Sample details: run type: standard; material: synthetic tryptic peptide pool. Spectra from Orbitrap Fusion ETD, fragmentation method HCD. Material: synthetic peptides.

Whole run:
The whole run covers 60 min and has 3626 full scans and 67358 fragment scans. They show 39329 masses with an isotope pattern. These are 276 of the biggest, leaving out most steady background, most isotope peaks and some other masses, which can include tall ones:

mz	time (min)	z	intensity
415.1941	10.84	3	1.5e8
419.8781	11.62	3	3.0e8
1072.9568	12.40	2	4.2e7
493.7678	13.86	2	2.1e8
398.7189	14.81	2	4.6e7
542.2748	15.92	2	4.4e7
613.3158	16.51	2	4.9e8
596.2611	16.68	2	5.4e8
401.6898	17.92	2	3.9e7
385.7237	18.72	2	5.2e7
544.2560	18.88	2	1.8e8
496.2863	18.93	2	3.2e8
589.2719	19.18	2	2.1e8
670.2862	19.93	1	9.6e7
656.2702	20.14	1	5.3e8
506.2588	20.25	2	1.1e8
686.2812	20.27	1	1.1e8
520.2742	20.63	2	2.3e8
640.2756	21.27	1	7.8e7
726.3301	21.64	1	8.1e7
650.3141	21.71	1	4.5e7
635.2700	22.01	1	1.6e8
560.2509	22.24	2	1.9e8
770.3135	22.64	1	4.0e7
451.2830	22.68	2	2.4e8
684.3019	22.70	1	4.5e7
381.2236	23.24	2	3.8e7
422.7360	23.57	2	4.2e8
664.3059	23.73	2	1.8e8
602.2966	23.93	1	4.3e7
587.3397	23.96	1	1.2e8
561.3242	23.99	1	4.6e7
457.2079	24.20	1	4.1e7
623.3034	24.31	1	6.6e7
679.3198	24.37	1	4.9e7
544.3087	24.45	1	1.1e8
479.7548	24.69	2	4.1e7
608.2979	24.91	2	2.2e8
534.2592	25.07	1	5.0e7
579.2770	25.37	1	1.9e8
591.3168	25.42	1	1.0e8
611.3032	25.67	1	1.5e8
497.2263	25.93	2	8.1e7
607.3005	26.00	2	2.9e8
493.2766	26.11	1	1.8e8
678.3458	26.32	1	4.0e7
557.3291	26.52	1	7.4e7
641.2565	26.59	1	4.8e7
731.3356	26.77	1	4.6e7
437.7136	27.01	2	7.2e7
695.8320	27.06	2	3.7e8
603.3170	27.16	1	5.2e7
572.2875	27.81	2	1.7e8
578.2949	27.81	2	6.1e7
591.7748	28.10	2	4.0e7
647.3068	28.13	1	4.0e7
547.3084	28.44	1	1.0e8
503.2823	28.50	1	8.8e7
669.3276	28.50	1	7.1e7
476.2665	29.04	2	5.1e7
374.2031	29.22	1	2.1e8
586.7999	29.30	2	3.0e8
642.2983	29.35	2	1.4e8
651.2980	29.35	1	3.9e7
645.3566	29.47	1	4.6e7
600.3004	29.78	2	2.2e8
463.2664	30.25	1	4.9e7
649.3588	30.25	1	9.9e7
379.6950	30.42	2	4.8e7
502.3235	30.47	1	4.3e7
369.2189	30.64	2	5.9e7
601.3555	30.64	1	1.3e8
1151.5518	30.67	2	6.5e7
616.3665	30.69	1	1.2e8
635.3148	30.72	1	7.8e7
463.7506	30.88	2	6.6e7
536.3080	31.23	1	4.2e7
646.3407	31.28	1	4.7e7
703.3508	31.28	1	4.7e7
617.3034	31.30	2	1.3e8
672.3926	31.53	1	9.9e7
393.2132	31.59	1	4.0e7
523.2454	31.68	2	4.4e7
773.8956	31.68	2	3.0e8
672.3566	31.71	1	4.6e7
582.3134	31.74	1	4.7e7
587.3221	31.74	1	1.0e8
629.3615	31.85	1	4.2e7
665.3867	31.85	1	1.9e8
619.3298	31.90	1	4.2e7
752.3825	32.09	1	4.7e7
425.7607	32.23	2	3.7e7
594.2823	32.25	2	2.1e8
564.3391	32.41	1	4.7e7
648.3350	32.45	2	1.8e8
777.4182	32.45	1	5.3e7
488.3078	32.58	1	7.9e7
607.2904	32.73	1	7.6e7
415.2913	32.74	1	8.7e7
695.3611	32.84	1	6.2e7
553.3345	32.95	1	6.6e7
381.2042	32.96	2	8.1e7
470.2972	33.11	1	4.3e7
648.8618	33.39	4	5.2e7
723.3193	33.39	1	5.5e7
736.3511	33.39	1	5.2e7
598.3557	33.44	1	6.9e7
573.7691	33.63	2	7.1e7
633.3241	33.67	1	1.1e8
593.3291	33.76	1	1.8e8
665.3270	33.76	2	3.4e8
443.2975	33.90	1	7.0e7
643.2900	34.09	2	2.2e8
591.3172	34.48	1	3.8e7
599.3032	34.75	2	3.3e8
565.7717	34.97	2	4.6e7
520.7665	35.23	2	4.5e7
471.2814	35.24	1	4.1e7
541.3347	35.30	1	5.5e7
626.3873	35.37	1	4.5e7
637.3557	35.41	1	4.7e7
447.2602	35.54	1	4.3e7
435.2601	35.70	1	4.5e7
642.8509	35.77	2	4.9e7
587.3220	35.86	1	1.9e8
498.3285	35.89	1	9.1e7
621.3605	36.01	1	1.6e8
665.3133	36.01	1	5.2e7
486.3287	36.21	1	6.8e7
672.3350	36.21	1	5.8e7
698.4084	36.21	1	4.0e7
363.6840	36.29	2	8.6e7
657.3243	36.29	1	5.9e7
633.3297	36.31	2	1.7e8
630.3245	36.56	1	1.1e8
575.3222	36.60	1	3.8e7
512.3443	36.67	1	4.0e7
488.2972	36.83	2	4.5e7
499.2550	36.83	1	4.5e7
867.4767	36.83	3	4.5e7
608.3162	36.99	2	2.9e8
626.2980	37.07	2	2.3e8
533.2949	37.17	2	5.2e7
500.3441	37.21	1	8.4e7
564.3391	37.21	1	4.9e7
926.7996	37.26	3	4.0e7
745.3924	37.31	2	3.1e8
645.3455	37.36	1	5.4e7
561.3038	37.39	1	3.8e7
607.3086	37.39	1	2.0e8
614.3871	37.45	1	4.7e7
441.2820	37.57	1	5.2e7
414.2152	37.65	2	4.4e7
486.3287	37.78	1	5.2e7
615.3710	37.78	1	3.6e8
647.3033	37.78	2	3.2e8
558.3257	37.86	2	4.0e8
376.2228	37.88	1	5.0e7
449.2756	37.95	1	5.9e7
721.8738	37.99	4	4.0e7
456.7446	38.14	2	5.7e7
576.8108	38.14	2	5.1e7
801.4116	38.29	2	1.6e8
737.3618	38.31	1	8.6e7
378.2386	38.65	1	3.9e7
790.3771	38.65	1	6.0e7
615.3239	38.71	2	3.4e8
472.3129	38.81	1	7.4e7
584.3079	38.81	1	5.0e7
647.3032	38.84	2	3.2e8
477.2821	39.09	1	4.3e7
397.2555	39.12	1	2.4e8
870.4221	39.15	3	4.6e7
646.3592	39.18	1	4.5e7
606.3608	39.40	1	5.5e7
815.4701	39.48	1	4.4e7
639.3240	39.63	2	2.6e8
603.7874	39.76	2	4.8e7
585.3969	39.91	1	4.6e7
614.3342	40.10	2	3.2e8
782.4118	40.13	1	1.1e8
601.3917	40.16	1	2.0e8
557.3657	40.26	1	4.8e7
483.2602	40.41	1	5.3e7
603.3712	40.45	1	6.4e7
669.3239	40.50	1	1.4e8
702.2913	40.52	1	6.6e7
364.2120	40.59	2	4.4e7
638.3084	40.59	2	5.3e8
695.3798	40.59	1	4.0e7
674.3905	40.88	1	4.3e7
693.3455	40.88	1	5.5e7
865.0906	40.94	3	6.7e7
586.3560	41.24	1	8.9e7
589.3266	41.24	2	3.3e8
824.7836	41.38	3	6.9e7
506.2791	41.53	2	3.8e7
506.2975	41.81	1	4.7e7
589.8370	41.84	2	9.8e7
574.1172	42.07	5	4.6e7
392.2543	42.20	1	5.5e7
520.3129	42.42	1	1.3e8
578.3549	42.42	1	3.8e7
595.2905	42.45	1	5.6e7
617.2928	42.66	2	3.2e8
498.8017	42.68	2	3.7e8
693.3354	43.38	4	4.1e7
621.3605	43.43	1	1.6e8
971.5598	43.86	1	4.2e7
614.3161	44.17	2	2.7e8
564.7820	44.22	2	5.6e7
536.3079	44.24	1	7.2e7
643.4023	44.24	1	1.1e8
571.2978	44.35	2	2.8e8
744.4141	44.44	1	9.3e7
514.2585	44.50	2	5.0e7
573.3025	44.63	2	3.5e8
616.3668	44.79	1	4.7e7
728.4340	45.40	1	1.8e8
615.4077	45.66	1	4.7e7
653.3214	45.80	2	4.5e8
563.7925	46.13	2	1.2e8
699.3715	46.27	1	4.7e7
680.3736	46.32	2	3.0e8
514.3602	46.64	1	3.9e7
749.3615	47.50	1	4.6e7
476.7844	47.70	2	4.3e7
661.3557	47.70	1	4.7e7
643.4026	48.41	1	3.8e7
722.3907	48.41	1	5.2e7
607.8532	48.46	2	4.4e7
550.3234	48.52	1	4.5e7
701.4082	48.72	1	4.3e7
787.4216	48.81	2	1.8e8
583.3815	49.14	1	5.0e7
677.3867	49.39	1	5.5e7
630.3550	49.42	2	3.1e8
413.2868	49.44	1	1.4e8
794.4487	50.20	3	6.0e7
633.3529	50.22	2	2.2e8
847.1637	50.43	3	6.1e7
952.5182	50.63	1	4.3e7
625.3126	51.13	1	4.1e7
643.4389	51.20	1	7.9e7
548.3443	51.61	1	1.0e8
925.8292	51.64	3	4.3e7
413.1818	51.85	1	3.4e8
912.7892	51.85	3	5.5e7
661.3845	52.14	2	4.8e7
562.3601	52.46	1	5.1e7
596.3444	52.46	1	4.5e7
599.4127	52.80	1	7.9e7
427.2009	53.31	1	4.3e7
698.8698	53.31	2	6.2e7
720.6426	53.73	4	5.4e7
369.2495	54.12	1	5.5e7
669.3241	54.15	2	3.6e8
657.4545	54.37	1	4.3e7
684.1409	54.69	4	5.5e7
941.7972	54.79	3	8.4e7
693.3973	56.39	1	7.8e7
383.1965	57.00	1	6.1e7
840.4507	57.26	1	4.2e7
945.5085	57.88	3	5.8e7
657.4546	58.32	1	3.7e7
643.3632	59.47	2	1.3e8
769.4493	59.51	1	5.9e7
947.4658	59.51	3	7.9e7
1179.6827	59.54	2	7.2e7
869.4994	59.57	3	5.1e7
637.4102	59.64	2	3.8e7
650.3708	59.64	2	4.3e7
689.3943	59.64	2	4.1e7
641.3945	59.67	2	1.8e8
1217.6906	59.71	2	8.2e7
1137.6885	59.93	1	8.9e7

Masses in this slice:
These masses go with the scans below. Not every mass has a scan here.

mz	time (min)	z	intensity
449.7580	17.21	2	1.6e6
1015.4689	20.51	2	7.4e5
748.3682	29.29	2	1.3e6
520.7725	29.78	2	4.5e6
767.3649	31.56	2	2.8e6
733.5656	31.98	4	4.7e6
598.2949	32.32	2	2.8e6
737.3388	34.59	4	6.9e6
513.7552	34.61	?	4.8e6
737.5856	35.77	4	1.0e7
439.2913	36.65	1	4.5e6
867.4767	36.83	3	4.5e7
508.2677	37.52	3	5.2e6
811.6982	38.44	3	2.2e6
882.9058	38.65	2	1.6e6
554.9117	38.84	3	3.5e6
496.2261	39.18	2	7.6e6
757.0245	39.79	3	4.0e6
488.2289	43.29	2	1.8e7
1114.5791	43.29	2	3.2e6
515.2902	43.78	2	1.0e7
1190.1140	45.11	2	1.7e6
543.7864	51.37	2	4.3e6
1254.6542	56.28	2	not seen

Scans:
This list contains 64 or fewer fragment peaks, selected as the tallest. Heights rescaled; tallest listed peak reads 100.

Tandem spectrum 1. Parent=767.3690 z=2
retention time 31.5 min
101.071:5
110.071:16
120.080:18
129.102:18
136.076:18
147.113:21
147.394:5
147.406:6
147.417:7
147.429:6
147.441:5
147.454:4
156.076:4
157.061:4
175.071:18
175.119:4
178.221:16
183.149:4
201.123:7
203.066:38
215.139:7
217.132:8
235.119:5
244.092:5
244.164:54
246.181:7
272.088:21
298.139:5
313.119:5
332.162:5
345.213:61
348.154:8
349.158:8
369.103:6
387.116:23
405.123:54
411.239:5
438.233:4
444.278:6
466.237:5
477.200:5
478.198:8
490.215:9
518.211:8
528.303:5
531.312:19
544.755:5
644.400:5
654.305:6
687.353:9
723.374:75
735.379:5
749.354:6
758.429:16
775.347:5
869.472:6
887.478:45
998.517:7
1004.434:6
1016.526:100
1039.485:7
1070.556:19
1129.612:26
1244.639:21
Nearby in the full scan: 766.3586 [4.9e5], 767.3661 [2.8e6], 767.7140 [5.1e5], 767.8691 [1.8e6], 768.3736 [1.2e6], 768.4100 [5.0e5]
Ion assignments: 147.113 = y1; 244.164 = y2; 345.213 = y3; 444.278 = y4; 531.312 = y5; 644.400 = y6; 758.429 = y7; 887.478 = y8; 1016.526 = y9; 1129.612 = y10; 1244.639 = y11; 203.066 = b2; 405.123 = b4; 518.211 = b5; 129.102 = y1-H2O; 869.472 = y8-H2O; 998.517 = y9-H2O; 272.088 = b3-H2O; 387.116 = b4-H2O; 175.071 = a2; 490.215 = a5; 201.123 = internal LS; 244.092 = internal EN
Assignment: DSSDIEENLSVTPK
Est. probability: 0.99

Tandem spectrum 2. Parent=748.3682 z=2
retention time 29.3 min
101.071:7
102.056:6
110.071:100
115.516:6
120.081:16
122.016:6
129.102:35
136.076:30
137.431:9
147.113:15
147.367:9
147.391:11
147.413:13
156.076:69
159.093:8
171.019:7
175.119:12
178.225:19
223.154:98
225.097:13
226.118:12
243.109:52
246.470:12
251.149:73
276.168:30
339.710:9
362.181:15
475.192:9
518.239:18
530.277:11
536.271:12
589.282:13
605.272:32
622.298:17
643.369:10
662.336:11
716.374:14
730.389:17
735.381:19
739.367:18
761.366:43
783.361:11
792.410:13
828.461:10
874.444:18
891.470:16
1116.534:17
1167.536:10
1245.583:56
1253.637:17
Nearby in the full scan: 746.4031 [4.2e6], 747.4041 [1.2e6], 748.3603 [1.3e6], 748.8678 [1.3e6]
Ion assignments: 156.076 = y1; 243.109 = y2; 518.239 = y4; 605.272 = y5; 761.366 = y7; 874.444 = y8; 1116.534 = y10; 1245.583 = y11; 251.149 = b2; 622.298 = b5; 735.381 = b6; 792.410 = b7; 891.470 = b8; 1253.637 = b11; 225.097 = y2-H2O; 362.181 = b3-H2O; 662.336 = b12-NH3(2+); 223.154 = a2; 739.367 = prec-H2O(2+); 101.071 = imm Q; 102.056 = imm E; 110.071 = imm H; 120.081 = imm F
Assignment: HIENQLGVSFQSH
Est. probability: 0.99

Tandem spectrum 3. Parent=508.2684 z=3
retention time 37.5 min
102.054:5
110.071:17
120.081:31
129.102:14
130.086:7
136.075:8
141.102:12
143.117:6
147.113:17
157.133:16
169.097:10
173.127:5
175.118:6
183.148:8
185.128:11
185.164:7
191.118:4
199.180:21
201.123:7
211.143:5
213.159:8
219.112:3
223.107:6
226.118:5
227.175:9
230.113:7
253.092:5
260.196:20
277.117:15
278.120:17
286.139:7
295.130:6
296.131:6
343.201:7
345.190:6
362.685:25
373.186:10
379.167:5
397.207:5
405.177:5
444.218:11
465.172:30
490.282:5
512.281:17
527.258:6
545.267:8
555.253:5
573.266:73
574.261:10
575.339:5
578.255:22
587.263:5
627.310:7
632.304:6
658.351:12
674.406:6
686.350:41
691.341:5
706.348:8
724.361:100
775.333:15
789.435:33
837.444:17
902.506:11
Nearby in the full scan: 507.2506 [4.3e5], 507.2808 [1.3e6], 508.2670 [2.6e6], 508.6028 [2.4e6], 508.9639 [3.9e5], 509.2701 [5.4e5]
Ion assignments: -
Assignment: none found

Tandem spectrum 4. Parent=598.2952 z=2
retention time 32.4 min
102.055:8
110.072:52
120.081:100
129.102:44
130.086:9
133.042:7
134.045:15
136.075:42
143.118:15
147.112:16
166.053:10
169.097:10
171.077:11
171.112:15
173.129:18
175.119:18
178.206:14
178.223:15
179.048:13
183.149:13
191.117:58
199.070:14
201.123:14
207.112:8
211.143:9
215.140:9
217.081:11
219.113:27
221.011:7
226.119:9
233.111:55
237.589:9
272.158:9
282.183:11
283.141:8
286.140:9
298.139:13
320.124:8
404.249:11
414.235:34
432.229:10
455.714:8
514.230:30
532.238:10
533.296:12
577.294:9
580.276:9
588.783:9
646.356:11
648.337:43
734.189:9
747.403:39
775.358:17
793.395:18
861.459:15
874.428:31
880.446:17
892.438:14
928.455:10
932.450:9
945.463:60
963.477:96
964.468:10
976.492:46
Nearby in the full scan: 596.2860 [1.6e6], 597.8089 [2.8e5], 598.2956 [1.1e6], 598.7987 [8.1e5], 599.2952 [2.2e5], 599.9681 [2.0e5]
Ion assignments: 134.045 = y1; 233.111 = y2; 646.356 = y6; 880.446 = y8; 217.081 = b2; 793.395 = b7; 892.438 = b8; 963.477 = b9; 286.140 = y3-H2O; 199.070 = b2-H2O; 298.139 = b3-H2O; 532.238 = b5-H2O; 775.358 = b7-H2O; 874.428 = b8-H2O; 945.463 = b9-H2O; 102.055 = a1; 414.235 = internal KDVA; 120.081 = imm F; 964.468 = b9 iso1
Assignment: ESVSFKDVAVD
Est. probability: 0.99

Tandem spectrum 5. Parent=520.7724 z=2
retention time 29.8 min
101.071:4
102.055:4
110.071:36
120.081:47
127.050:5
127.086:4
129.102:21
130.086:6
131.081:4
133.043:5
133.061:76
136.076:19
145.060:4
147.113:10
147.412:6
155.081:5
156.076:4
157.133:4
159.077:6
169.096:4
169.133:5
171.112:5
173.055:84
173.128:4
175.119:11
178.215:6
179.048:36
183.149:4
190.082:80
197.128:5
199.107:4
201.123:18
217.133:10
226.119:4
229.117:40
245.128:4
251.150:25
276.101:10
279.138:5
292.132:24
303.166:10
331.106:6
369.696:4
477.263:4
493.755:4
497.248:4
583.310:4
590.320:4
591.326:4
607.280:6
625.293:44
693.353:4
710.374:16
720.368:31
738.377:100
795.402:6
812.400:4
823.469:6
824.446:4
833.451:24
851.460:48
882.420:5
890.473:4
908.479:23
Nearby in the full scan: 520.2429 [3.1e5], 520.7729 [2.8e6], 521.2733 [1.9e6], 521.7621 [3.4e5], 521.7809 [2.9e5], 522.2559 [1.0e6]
Ion assignments: 133.061 = y1; 190.082 = y2; 303.166 = y3; 251.150 = b2; 625.293 = b6; 738.377 = b7; 369.696 = b7(2+); 851.460 = b8; 908.479 = b9; 173.055 = y2-NH3; 607.280 = b6-H2O; 720.368 = b7-H2O; 833.451 = b8-H2O; 890.473 = b9-H2O; 710.374 = a7; 823.469 = a8; 131.081 = internal AS-CO; 159.077 = internal AS; 171.112 = internal LG; 201.123 = internal DL-CO; 229.117 = internal DL; 110.071 = imm H
Assignment: LHTASDLLGN
Est. probability: 0.99

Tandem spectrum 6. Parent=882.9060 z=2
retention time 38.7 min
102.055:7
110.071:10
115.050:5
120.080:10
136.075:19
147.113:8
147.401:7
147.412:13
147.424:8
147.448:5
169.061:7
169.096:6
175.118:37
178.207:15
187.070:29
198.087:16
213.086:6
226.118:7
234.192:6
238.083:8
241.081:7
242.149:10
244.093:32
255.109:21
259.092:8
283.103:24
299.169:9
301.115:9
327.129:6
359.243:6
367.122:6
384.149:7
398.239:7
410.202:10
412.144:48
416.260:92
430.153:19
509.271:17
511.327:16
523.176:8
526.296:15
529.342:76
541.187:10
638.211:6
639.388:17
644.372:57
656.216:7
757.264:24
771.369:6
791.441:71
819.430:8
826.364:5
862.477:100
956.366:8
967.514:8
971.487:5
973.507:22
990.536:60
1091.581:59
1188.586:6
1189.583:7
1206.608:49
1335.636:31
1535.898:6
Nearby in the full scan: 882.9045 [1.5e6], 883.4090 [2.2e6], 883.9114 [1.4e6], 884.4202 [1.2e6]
Ion assignments: 175.118 = y1; 359.243 = y3; 416.260 = y4; 529.342 = y5; 644.372 = y6; 791.441 = y7; 862.477 = y8; 990.536 = y9; 1091.581 = y10; 1206.608 = y11; 1335.636 = y12; 187.070 = b2; 244.093 = b3; 301.115 = b4; 430.153 = b5; 973.507 = y9-NH3; 1188.586 = y11-H2O; 1189.583 = y11-NH3; 169.061 = b2-H2O; 283.103 = b4-H2O; 412.144 = b5-H2O; 541.187 = b6-H2O; 656.216 = b7-H2O; 757.264 = b8-H2O; 956.366 = b10-H2O; 102.055 = a1; 115.050 = internal GG; 241.081 = internal EE-H2O; 242.149 = internal IGA; 259.092 = internal EE; 120.080 = imm F
Assignment: EGGGEEDTQAFDIGALR
Est. probability: 0.99

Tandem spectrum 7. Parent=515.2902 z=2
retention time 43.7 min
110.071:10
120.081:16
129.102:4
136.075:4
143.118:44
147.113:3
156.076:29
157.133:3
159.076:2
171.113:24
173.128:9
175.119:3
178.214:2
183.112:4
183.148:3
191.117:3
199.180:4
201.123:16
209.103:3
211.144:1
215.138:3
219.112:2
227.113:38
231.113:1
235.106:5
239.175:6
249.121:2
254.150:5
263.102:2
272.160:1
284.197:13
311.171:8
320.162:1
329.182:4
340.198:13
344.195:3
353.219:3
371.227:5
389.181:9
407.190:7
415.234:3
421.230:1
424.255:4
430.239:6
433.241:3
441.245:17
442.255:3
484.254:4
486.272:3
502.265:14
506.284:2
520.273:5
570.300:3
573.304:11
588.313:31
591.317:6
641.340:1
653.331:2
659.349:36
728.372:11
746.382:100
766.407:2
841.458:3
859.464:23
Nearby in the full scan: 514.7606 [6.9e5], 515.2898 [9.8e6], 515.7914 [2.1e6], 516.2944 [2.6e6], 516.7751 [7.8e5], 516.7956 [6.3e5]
Ion assignments: 156.076 = y1; 227.113 = y2; 340.198 = y3; 441.245 = y4; 588.313 = y5; 659.349 = y6; 746.382 = y7; 859.464 = y8; 430.239 = y8(2+); 171.113 = b2; 284.197 = b3; 371.227 = b4; 209.103 = y2-H2O; 570.300 = y5-H2O; 641.340 = y6-H2O; 728.372 = y7-H2O; 841.458 = y8-H2O; 421.230 = y8-H2O(2+); 353.219 = b4-H2O; 424.255 = b5-H2O; 143.118 = a2; 506.284 = prec-H2O(2+); 159.076 = internal SA; 173.128 = internal IS-CO; 183.112 = internal IS-H2O; 191.117 = internal AF-CO; 201.123 = internal IS; 215.138 = internal TI; 219.112 = internal AF; 231.113 = internal FT-H2O; 249.121 = internal FT; 254.150 = internal ISA-H2O; 272.160 = internal ISA; 320.162 = internal AFT; 407.190 = internal SAFT; 433.241 = internal AFTI; 110.071 = imm H; 120.081 = imm F; 442.255 = y4 iso1
Assignment: GLISAFTIAH
Est. probability: 0.99

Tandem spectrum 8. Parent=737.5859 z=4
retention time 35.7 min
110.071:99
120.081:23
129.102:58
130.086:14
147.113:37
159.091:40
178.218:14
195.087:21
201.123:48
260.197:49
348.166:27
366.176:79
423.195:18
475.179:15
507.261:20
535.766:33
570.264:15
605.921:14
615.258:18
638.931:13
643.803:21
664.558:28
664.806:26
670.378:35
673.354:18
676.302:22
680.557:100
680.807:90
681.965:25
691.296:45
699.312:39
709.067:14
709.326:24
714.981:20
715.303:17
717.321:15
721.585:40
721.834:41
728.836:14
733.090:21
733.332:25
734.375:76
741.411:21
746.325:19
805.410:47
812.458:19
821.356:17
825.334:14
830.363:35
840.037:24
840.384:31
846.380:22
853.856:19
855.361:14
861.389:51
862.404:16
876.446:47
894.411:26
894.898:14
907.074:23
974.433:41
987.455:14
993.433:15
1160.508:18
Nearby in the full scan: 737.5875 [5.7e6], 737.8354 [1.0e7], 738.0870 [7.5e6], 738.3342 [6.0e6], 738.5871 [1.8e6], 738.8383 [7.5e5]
Ion assignments: 147.113 = y1; 260.197 = y2; 734.375 = y6; 805.410 = y7; 876.446 = y8; 507.261 = y9(2+); 535.766 = y10(2+); 643.803 = y12(2+); 830.363 = y15(2+); 894.411 = y16(2+); 987.455 = y17(2+); 861.389 = y22(3+); 907.074 = y23(3+); 680.557 = y23(4+); 366.176 = b3; 423.195 = b4; 570.264 = b5; 699.312 = b6; 846.380 = b7; 974.433 = b8; 1160.508 = b9; 709.326 = b11(2+); 691.296 = b17(3+); 714.981 = b18(3+); 129.102 = y1-H2O; 130.086 = y1-NH3; 670.378 = y6-CH4SO; 741.411 = y7-CH4SO; 812.458 = y8-CH4SO; 821.356 = y15-H2O(2+); 862.404 = y16-CH4SO(2+); 348.166 = b3-H2O; 201.123 = a2; 721.585 = prec-CH4SO(4+); 733.090 = prec-H2O(4+); 733.332 = prec-NH3(4+); 195.087 = internal HG; 475.179 = internal PM(+15.99)TE; 110.071 = imm H; 120.081 = imm F; 159.091 = imm W; 680.807 = y23(4+) iso1; 721.834 = prec-CH4SO(4+) iso1; 894.898 = y16(2+) iso1
Assignment: DIHGFEFQWKEDETN(+0.98)GHAAPM(+15.99)TEIK
Est. probability: 0.95

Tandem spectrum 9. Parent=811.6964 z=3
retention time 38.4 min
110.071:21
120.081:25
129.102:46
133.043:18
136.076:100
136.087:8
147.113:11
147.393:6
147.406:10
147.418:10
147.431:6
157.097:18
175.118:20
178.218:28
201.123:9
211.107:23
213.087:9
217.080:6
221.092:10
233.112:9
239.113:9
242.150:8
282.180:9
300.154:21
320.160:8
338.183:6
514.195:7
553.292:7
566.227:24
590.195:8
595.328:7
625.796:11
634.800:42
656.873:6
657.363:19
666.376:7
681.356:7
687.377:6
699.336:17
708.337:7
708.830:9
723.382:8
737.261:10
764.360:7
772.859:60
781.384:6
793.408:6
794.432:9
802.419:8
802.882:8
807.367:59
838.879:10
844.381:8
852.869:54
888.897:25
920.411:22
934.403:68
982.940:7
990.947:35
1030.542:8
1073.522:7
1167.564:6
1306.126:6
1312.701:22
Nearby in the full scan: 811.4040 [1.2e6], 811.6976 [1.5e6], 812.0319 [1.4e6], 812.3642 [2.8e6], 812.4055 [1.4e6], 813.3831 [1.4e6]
Ion assignments: 233.112 = y2; 239.113 = b2; 338.183 = b3; 595.328 = b5; 723.382 = b6; 1167.564 = b10; 634.800 = b11(2+); 708.337 = b12(2+); 772.859 = b13(2+); 852.869 = b14(2+); 934.403 = b15(2+); 990.947 = b16(2+); 625.796 = b11-H2O(2+); 699.336 = b12-H2O(2+); 129.102 = internal GV-CO; 157.097 = internal GV; 217.080 = internal SE; 221.092 = internal YG; 320.160 = internal YGV; 566.227 = internal EC(+57.02)YL; 110.071 = imm H; 120.081 = imm F; 133.043 = imm C(cam); 136.076 = imm Y; 708.830 = b12(2+) iso1
Assignment: THVRTQNSENTFEC(+57.02)YLYGVD
Est. probability: 0.99

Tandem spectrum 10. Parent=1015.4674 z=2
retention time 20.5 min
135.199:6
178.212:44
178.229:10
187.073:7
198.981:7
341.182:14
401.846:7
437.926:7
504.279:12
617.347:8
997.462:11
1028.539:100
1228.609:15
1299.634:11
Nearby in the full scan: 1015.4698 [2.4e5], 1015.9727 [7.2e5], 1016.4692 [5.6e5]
Ion assignments: 504.279 = y4; 617.347 = y5; 1028.539 = y9; 1228.609 = y11; 1299.634 = y12; 187.073 = b2
Assignment: ADGQTEEAAEPGEQLQTQK
Est. probability: 0.90

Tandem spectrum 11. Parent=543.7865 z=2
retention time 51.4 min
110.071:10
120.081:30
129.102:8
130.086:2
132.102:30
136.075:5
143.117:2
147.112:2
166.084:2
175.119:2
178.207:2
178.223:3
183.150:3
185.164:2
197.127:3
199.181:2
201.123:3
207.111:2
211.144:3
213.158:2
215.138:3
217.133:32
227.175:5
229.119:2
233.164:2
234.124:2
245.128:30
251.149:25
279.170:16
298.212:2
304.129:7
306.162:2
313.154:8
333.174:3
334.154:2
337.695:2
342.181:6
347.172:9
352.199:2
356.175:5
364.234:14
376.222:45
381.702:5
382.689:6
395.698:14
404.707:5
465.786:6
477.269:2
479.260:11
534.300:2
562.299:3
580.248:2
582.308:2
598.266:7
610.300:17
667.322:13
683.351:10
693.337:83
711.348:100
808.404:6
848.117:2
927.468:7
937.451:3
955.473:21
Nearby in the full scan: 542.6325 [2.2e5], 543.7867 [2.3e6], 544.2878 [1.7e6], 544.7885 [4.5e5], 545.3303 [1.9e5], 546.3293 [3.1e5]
Ion assignments: 132.102 = y1; 279.170 = y2; 376.222 = y3; 477.269 = y4; 251.149 = b2; 364.234 = b3; 479.260 = b4; 610.300 = b5; 711.348 = b6; 356.175 = b6(2+); 808.404 = b7; 404.707 = b7(2+); 955.473 = b8; 693.337 = b6-H2O; 347.172 = b6-H2O(2+); 395.698 = b7-H2O(2+); 937.451 = b8-H2O; 582.308 = a5; 683.351 = a6; 927.468 = a8; 201.123 = internal ID-CO; 217.133 = internal PF-CO; 229.119 = internal ID; 245.128 = internal PF; 110.071 = imm H; 120.081 = imm F
Assignment: LHIDMTPFL
Est. probability: 0.99

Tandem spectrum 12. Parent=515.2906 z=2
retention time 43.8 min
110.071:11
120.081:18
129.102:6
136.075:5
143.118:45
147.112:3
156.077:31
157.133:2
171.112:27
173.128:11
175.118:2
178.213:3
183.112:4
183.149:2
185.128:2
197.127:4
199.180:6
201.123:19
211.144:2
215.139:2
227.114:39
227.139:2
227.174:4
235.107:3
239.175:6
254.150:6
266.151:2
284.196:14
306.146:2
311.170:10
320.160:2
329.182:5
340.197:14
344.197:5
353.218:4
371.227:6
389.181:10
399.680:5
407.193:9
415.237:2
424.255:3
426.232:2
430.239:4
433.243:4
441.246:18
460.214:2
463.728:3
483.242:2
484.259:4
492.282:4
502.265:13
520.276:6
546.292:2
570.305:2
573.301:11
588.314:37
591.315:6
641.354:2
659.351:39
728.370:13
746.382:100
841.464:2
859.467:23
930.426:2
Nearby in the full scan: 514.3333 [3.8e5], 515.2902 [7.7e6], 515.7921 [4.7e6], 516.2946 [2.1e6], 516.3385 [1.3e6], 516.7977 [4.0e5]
Same precursor as scan 7 and at about the same time. Recurring here: that scan's y2, y3, y4, y5, y6, y7, y8 and y8(2+).
Ion assignments: 156.077 = y1; 227.114 = y2; 340.197 = y3; 441.246 = y4; 588.314 = y5; 659.351 = y6; 746.382 = y7; 859.467 = y8; 430.239 = y8(2+); 171.112 = b2; 284.196 = b3; 371.227 = b4; 570.305 = y5-H2O; 728.370 = y7-H2O; 841.464 = y8-H2O; 353.218 = b4-H2O; 424.255 = b5-H2O; 143.118 = a2; 157.133 = internal IA-CO; 173.128 = internal IS-CO; 183.112 = internal IS-H2O; 185.128 = internal IA; 197.127 = internal TI-H2O; 199.180 = internal LI-CO; 201.123 = internal IS; 215.139 = internal TI; 227.174 = internal LI; 306.146 = internal SAF; 320.160 = internal AFT; 407.193 = internal SAFT; 433.243 = internal AFTI; 110.071 = imm H; 120.081 = imm F
Assignment: GLISAFTIAH
Est. probability: 0.99

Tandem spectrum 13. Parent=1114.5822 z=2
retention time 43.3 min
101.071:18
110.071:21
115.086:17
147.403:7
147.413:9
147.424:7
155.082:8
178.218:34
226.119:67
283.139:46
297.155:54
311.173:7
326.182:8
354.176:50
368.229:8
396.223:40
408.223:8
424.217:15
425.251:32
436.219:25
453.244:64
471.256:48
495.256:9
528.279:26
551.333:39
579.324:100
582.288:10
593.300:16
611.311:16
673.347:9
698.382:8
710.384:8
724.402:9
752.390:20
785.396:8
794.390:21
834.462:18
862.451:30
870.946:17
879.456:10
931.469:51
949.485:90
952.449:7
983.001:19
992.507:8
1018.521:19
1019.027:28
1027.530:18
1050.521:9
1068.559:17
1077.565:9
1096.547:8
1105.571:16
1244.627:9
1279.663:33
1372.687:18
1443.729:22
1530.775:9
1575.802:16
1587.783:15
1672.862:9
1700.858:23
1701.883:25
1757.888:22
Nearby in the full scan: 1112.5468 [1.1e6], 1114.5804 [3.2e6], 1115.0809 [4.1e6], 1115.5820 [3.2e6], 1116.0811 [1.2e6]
Ion assignments: 471.256 = y5; 528.279 = y6; 698.382 = y8; 785.396 = y9; 1279.663 = y14; 1050.521 = y21(2+); 579.324 = b6; 862.451 = b8; 949.485 = b9; 1244.627 = b12; 1372.687 = b13; 1443.729 = b14; 1530.775 = b15; 1587.783 = b16; 794.390 = b16(2+); 1700.858 = b17; 1757.888 = b18; 879.456 = b18(2+); 1027.530 = b21(2+); 1068.559 = y12-NH3; 1077.565 = y22-NH3(2+); 311.173 = b4-H2O; 931.469 = b9-H2O; 870.946 = b18-NH3(2+); 983.001 = b20-H2O(2+); 1018.521 = b21-H2O(2+); 1019.027 = b21-NH3(2+); 101.071 = a2; 551.333 = a6; 834.462 = a8; 1672.862 = a17; 1105.571 = prec-H2O(2+); 155.082 = internal GP; 226.119 = internal PQ; 283.139 = internal GPQ; 297.155 = internal PQA; 354.176 = internal GPQA; 396.223 = internal LGPQ; 424.217 = internal PPTQ; 495.256 = internal PPTQA; 582.288 = internal PPTQAS; 110.071 = imm H; 1701.883 = b17 iso1
Assignment: GASLLHPWSPPTQASGLGPQAVG
Est. probability: 0.99

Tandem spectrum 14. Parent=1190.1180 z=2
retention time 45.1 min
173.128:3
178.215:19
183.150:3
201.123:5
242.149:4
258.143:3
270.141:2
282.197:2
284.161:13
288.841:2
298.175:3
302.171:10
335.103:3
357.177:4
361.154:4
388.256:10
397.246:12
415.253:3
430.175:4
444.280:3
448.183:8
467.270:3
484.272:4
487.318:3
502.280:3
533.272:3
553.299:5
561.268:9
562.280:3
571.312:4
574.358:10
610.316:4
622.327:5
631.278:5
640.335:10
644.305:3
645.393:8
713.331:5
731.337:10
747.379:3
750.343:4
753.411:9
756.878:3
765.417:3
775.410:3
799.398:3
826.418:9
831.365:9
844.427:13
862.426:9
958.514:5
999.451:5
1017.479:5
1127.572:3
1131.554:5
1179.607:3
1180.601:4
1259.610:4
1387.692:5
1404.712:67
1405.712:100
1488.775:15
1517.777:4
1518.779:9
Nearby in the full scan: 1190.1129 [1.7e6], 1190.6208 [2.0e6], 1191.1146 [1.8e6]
Ion assignments: 388.256 = y3; 487.318 = y4; 574.358 = y5; 645.393 = y6; 1179.607 = y10; 1404.712 = y12; 1517.777 = y13; 201.123 = b2; 302.171 = b3; 415.253 = b4; 502.280 = b5; 862.426 = b8; 258.143 = y2-NH3; 1387.692 = y12-NH3; 284.161 = b3-H2O; 397.246 = b4-H2O; 484.272 = b5-H2O; 571.312 = b6-H2O; 731.337 = b7-H2O; 844.427 = b8-H2O; 173.128 = a2; 335.103 = internal SSC(+57.02); 361.154 = internal SC(+57.02)L; 448.183 = internal LSSC(+57.02); 631.278 = internal PQYNQ; 1180.601 = y10 iso1; 1405.712 = y12 iso1
Assignment: SLTLSSC(+57.02)LIPQYNQEASVLQK
Est. probability: 0.99

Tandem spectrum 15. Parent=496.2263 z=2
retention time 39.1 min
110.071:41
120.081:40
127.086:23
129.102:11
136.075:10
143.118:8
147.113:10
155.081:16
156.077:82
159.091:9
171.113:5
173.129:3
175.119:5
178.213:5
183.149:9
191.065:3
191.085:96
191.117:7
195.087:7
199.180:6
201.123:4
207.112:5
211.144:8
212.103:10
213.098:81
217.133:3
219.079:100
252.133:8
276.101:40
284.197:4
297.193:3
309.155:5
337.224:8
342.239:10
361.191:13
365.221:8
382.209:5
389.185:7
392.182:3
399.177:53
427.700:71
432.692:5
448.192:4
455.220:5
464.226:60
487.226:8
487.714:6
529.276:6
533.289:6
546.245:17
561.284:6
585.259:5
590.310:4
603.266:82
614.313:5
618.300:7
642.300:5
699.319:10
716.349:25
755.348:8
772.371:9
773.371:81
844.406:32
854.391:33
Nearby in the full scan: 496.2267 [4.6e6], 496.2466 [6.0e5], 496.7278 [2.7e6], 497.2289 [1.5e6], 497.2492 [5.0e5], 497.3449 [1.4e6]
Ion assignments: 156.077 = y1; 213.098 = y2; 399.177 = y3; 546.245 = y4; 603.266 = y5; 716.349 = y6; 773.371 = y7; 844.406 = y8; 219.079 = b2; 276.101 = b3; 389.185 = b4; 195.087 = y2-H2O; 155.081 = b2-CH4SO; 212.103 = b3-CH4SO; 382.209 = b5-CH4SO; 529.276 = b6-CH4SO; 772.371 = b8-CH4SO; 191.085 = a2; 361.191 = a4; 464.226 = prec-CH4SO(2+); 487.714 = prec-NH3(2+); 143.118 = internal GL-CO; 171.113 = internal GL; 448.192 = internal GFWG; 110.071 = imm H; 120.081 = imm F; 159.091 = imm W
Assignment: M(+15.99)AGLGFWGH
Est. probability: 0.99

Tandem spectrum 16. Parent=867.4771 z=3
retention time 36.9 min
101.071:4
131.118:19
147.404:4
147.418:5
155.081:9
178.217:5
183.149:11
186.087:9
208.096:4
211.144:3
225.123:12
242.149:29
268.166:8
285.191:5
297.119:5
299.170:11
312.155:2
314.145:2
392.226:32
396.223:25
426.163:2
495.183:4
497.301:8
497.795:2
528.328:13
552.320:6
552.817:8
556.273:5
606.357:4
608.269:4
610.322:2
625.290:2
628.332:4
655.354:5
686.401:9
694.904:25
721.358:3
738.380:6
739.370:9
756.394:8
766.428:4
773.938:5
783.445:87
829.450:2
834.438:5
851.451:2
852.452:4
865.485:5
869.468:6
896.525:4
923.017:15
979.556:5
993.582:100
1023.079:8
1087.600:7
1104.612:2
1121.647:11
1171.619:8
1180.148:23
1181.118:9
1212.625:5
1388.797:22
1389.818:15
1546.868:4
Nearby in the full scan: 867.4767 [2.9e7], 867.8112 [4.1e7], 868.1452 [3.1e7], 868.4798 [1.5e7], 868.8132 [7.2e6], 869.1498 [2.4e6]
Ion assignments: 528.328 = y4; 686.401 = y6; 783.445 = y7; 392.226 = y7(2+); 896.525 = y8; 993.582 = y9; 497.301 = y9(2+); 1121.647 = y10; 1388.797 = y13; 694.904 = y13(2+); 1546.868 = y15; 773.938 = y15(2+); 923.017 = y18(2+); 979.556 = y19(2+); 1023.079 = y20(2+); 1087.600 = y21(2+); 1180.148 = y23(2+); 242.149 = b2; 299.170 = b3; 556.273 = b5; 756.394 = b7; 869.468 = b8; 1212.625 = b12; 766.428 = y7-NH3; 1104.612 = y10-NH3; 552.320 = y10-H2O(2+); 552.817 = y10-NH3(2+); 829.450 = y16-NH3(2+); 1171.619 = y23-NH3(2+); 225.123 = b2-NH3; 625.290 = b6-H2O; 738.380 = b7-H2O; 739.370 = b7-NH3; 851.451 = b8-H2O; 852.452 = b8-NH3; 155.081 = internal PG; 183.149 = internal PL-CO; 186.087 = internal QG; 211.144 = internal PL; 268.166 = internal PGL; 314.145 = internal QGQ; 396.223 = internal PGLQ; 606.357 = internal PGLQPL; 101.071 = imm Q; 497.795 = y9(2+) iso1; 1389.818 = y13 iso1
Assignment: LQGQESILGQGTPGLQPLPGTPRQK
Est. probability: 0.99

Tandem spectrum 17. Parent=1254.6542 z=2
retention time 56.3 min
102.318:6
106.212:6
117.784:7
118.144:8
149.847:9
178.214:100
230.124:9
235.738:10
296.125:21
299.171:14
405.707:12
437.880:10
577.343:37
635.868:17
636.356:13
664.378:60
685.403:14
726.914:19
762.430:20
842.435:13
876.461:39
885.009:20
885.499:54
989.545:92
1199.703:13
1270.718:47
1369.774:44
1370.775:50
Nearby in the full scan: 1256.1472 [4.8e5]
Ion assignments: 296.125 = y2; 577.343 = b5; 664.378 = b6; 876.461 = b8; 989.545 = b9; 1199.703 = b11; 1270.718 = b12; 635.868 = b12(2+); 1369.774 = b13; 685.403 = b13(2+); 885.009 = b17(2+); 726.914 = b14-H2O(2+); 762.430 = b15-H2O(2+); 299.171 = internal ANL; 1370.775 = b13 iso1
Assignment: VLNHLSPDLPLAVTANLIDSENY
Est. probability: 0.90

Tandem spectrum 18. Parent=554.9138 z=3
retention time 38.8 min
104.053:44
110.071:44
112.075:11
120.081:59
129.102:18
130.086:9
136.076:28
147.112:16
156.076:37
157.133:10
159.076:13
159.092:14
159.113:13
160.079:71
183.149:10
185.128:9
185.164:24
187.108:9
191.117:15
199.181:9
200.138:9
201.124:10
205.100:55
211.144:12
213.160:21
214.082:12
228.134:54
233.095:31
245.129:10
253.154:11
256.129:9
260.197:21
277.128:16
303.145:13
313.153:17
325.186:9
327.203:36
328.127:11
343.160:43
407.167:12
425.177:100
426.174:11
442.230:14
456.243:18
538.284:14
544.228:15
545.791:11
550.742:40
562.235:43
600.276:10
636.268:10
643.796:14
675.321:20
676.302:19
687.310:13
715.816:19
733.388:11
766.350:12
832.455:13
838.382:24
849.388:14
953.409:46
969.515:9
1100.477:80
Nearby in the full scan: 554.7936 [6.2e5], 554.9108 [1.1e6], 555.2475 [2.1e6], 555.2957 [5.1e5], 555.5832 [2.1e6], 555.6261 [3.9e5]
Ion assignments: 156.076 = y1; 328.127 = y3; 425.177 = y4; 562.235 = y5; 675.321 = y6; 838.382 = y7; 953.409 = y8; 1100.477 = y9; 550.742 = y9(2+); 600.276 = y10(2+); 643.796 = y11(2+); 687.310 = y12(2+); 715.816 = y13(2+); 766.350 = y14(2+); 233.095 = b2; 407.167 = y4-H2O; 544.228 = y5-H2O; 205.100 = a2; 159.076 = internal TG; 159.113 = internal SV-CO; 187.108 = internal SV; 104.053 = imm M; 110.071 = imm H; 120.081 = imm F; 136.076 = imm Y; 426.174 = y4 iso1
Assignment: MTGSSVFDYIHPGDH
Est. probability: 0.99

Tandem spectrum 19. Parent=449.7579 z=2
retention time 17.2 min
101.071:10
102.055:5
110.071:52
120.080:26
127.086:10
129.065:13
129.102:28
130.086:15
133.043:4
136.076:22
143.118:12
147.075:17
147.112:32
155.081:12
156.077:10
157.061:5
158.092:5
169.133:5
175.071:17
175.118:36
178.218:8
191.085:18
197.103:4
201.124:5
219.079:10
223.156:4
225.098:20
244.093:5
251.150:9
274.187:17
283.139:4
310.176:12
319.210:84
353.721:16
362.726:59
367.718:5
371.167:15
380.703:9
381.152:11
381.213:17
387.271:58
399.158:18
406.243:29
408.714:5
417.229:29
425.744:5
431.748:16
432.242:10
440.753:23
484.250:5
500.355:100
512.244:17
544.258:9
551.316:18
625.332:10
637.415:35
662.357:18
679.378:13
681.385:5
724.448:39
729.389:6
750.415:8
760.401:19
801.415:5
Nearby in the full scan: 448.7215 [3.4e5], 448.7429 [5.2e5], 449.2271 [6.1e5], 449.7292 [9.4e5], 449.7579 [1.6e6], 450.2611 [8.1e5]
Ion assignments: 175.118 = y1; 274.187 = y2; 387.271 = y3; 500.355 = y4; 637.415 = y5; 319.210 = y5(2+); 724.448 = y6; 362.726 = y6(2+); 406.243 = y7(2+); 175.071 = b2; 399.158 = b4; 512.244 = b5; 625.332 = b6; 158.092 = y1-NH3; 353.721 = y6-H2O(2+); 157.061 = b2-H2O; 244.093 = b3-H2O; 381.152 = b4-H2O; 147.075 = a2; 371.167 = a4; 484.250 = a5; 440.753 = prec-H2O(2+); 197.103 = internal SH-CO; 223.156 = internal HL-CO; 225.098 = internal SH; 251.150 = internal HL; 110.071 = imm H
Assignment: SSSHLLVR
Est. probability: 0.99

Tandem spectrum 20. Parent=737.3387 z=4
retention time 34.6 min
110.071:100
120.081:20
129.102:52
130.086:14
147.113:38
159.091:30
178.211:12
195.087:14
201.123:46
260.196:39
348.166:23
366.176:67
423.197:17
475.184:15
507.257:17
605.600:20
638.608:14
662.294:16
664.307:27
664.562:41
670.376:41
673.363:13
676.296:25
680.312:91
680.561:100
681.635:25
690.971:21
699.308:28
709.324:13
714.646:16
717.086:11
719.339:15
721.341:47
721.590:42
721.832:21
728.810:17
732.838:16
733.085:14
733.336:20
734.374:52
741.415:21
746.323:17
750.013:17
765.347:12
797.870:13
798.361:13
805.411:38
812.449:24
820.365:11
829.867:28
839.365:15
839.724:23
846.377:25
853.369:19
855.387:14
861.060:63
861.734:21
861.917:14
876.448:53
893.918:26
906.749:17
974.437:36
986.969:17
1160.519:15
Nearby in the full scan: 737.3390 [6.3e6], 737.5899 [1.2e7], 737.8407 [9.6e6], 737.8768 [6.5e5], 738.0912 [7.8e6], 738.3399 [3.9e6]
Compared with scan 8, this peptide measures about 0.99 Da lighter. Recurring here: that scan's b9, b11(2+), y1, y2, y6, y7, y8 and y9(2+). Moved by the same mass, divided by the ion's charge: that scan's b17(3+) to 690.971, b18(3+) to 714.646, y15(2+) to 829.867, y16(2+) to 893.918, y22(3+) to 861.060.
Ion assignments: 147.113 = y1; 260.196 = y2; 734.374 = y6; 805.411 = y7; 876.448 = y8; 507.257 = y9(2+); 765.347 = y14(2+); 829.867 = y15(2+); 893.918 = y16(2+); 750.013 = y19(3+); 861.060 = y22(3+); 906.749 = y23(3+); 680.312 = y23(4+); 366.176 = b3; 423.197 = b4; 699.308 = b6; 846.377 = b7; 974.437 = b8; 1160.519 = b9; 709.324 = b11(2+); 690.971 = b17(3+); 714.646 = b18(3+); 853.369 = b22(3+); 129.102 = y1-H2O; 130.086 = y1-NH3; 670.376 = y6-CH4SO; 741.415 = y7-CH4SO; 812.449 = y8-CH4SO; 797.870 = y15-CH4SO(2+); 861.917 = y16-CH4SO(2+); 348.166 = b3-H2O; 201.123 = a2; 721.341 = prec-CH4SO(4+); 732.838 = prec-H2O(4+); 733.085 = prec-NH3(4+); 195.087 = internal HG; 475.184 = internal PM(+15.99)TE; 110.071 = imm H; 120.081 = imm F; 159.091 = imm W; 680.561 = y23(4+) iso1; 721.590 = prec-CH4SO(4+) iso1; 721.832 = prec-CH4SO(4+) iso2; 733.336 = prec-NH3(4+) iso1; 798.361 = y15-CH4SO(2+) iso1
Assignment: DIHGFEFQWKEDETNGHAAPM(+15.99)TEIK
Est. probability: 0.99

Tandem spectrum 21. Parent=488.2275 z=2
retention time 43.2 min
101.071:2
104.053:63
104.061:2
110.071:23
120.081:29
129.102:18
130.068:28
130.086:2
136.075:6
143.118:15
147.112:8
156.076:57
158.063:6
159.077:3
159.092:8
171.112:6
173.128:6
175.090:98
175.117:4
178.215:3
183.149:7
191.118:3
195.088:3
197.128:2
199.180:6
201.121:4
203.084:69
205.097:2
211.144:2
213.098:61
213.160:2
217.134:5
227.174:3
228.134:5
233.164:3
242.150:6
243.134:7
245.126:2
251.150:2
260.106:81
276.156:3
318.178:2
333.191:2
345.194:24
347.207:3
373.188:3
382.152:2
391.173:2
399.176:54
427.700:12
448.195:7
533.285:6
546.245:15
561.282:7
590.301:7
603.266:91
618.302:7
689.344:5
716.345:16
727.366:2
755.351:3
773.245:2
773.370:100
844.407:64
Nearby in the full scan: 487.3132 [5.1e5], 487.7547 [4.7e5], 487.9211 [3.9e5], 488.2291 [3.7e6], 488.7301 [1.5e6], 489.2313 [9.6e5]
Relative to scan 15, the neutral mass is about 16.00 Da lighter. The peaks in common include scan 15's y1, y2, y3, y4, y5, y6, y7 and y8. Shifted by that mass: that scan's b2 to 203.084, b3 to 260.106, b4 to 373.188.
Ion assignments: 156.076 = y1; 213.098 = y2; 399.176 = y3; 546.245 = y4; 603.266 = y5; 716.345 = y6; 773.370 = y7; 844.407 = y8; 203.084 = b2; 260.106 = b3; 373.188 = b4; 195.088 = y2-H2O; 175.090 = a2; 345.194 = a4; 143.118 = internal GL-CO; 171.112 = internal GL; 205.097 = internal GF; 228.134 = internal GLG; 242.150 = internal AGL; 318.178 = internal LGF; 391.173 = internal GFW; 448.195 = internal GFWG; 104.053 = imm M; 110.071 = imm H; 120.081 = imm F; 159.092 = imm W
Assignment: MAGLGFWGH
Est. probability: 0.99

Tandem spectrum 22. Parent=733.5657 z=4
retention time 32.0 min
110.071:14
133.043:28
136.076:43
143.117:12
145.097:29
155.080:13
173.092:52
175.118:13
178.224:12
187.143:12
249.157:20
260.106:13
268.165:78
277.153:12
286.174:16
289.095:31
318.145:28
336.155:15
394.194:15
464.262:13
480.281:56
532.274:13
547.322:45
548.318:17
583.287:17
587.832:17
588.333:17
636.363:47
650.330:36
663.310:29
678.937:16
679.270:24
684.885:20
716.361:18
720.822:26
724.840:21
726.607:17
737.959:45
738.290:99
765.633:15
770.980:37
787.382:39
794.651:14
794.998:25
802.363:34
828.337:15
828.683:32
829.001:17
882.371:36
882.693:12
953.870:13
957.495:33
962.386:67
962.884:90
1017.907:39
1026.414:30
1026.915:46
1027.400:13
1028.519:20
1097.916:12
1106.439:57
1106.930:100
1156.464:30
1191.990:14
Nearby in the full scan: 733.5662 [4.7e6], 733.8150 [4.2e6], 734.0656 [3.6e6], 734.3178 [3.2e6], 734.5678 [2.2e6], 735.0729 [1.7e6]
Ion assignments: 175.118 = y1; 464.262 = y4; 650.330 = y6; 787.382 = y7; 394.194 = y7(2+); 957.495 = y9; 1028.519 = y10; 583.287 = y11(2+); 663.310 = y12(2+); 720.822 = y13(2+); 802.363 = y14(2+); 882.371 = y15(2+); 962.386 = y16(2+); 1026.414 = y17(2+); 1106.439 = y18(2+); 737.959 = y18(3+); 770.980 = y19(3+); 794.651 = y20(3+); 828.337 = y21(3+); 882.693 = y22(3+); 173.092 = b2; 286.174 = b3; 953.870 = y16-NH3(2+); 1017.907 = y17-NH3(2+); 1097.916 = y18-NH3(2+); 155.080 = b2-H2O; 268.165 = b3-H2O; 532.274 = b5-H2O; 145.097 = a2; 249.157 = internal LY-CO; 260.106 = internal VC(+57.02); 277.153 = internal LY; 289.095 = internal C(+57.02)Q; 318.145 = internal YTA-H2O; 336.155 = internal YTA; 110.071 = imm H; 133.043 = imm C(cam); 136.076 = imm Y; 738.290 = y18(3+) iso1; 794.998 = y20(3+) iso1; 828.683 = y21(3+) iso1; 962.884 = y16(2+) iso1; 1026.915 = y17(2+) iso1; 1027.400 = y17(2+) iso2; 1106.930 = y18(2+) iso1
Assignment: ATLYTAVC(+57.02)QC(+57.02)C(+57.02)YDC(+57.02)HAGIHGEAFAR
Est. probability: 0.99

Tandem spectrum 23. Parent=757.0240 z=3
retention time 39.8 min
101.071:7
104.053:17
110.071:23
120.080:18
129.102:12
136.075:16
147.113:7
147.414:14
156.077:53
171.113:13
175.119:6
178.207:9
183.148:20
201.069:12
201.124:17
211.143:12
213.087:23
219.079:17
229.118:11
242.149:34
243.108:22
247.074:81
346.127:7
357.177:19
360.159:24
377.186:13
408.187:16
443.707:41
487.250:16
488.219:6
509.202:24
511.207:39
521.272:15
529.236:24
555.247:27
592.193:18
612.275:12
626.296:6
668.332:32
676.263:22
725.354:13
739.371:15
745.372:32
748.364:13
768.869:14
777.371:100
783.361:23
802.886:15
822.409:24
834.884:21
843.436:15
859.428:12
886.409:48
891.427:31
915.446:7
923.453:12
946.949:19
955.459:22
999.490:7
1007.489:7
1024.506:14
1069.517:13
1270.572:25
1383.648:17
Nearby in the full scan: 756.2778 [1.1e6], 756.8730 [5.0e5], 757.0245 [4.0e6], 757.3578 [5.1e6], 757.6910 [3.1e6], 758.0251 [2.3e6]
Ion assignments: 156.077 = y1; 243.108 = y2; 529.236 = y5; 886.409 = y8; 443.707 = y8(2+); 999.490 = y9; 777.371 = y14(2+); 834.884 = y15(2+); 891.427 = y16(2+); 955.459 = y17(2+); 1069.517 = y19(2+); 247.074 = b2; 360.159 = b3; 488.219 = b4; 1270.572 = b11; 1383.648 = b12; 612.275 = y6-CH4SO; 725.354 = y7-CH4SO; 822.409 = y8-CH4SO; 745.372 = y14-CH4SO(2+); 802.886 = y15-CH4SO(2+); 859.428 = y16-CH4SO(2+); 923.453 = y17-CH4SO(2+); 946.949 = y17-NH3(2+); 219.079 = a2; 183.148 = internal LP-CO; 201.124 = internal DI-CO; 211.143 = internal LP; 213.087 = internal DP; 229.118 = internal DI; 242.149 = internal IQ; 357.177 = internal DIQ; 555.247 = internal PARDD; 668.332 = internal PARDDL; 101.071 = imm Q; 104.053 = imm M; 110.071 = imm H
Assignment: MDIQLDPARDDLPLM(+15.99)ANTSH
Est. probability: 0.99

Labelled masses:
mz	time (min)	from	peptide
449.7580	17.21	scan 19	SSSHLLVR
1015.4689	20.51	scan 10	ADGQTEEAAEPGEQLQTQK
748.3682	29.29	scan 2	HIENQLGVSFQSH
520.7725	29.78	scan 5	LHTASDLLGN
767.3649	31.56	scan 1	DSSDIEENLSVTPK
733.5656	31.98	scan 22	ATLYTAVC(+57.02)QC(+57.02)C(+57.02)YDC(+57.02)HAGIHGEAFAR
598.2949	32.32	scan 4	ESVSFKDVAVD
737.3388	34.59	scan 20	DIHGFEFQWKEDETNGHAAPM(+15.99)TEIK
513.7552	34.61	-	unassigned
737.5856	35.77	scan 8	DIHGFEFQWKEDETN(+0.98)GHAAPM(+15.99)TEIK
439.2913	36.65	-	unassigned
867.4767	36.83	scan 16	LQGQESILGQGTPGLQPLPGTPRQK
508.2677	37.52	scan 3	unassigned
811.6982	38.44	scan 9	THVRTQNSENTFEC(+57.02)YLYGVD
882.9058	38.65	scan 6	EGGGEEDTQAFDIGALR
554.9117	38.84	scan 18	MTGSSVFDYIHPGDH
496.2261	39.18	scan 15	M(+15.99)AGLGFWGH
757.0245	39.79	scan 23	MDIQLDPARDDLPLM(+15.99)ANTSH
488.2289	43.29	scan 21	MAGLGFWGH
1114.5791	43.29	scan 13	GASLLHPWSPPTQASGLGPQAVG
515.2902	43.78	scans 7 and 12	GLISAFTIAH
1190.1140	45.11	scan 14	SLTLSSC(+57.02)LIPQYNQEASVLQK
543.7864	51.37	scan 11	LHIDMTPFL
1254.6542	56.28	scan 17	VLNHLSPDLPLAVTANLIDSENY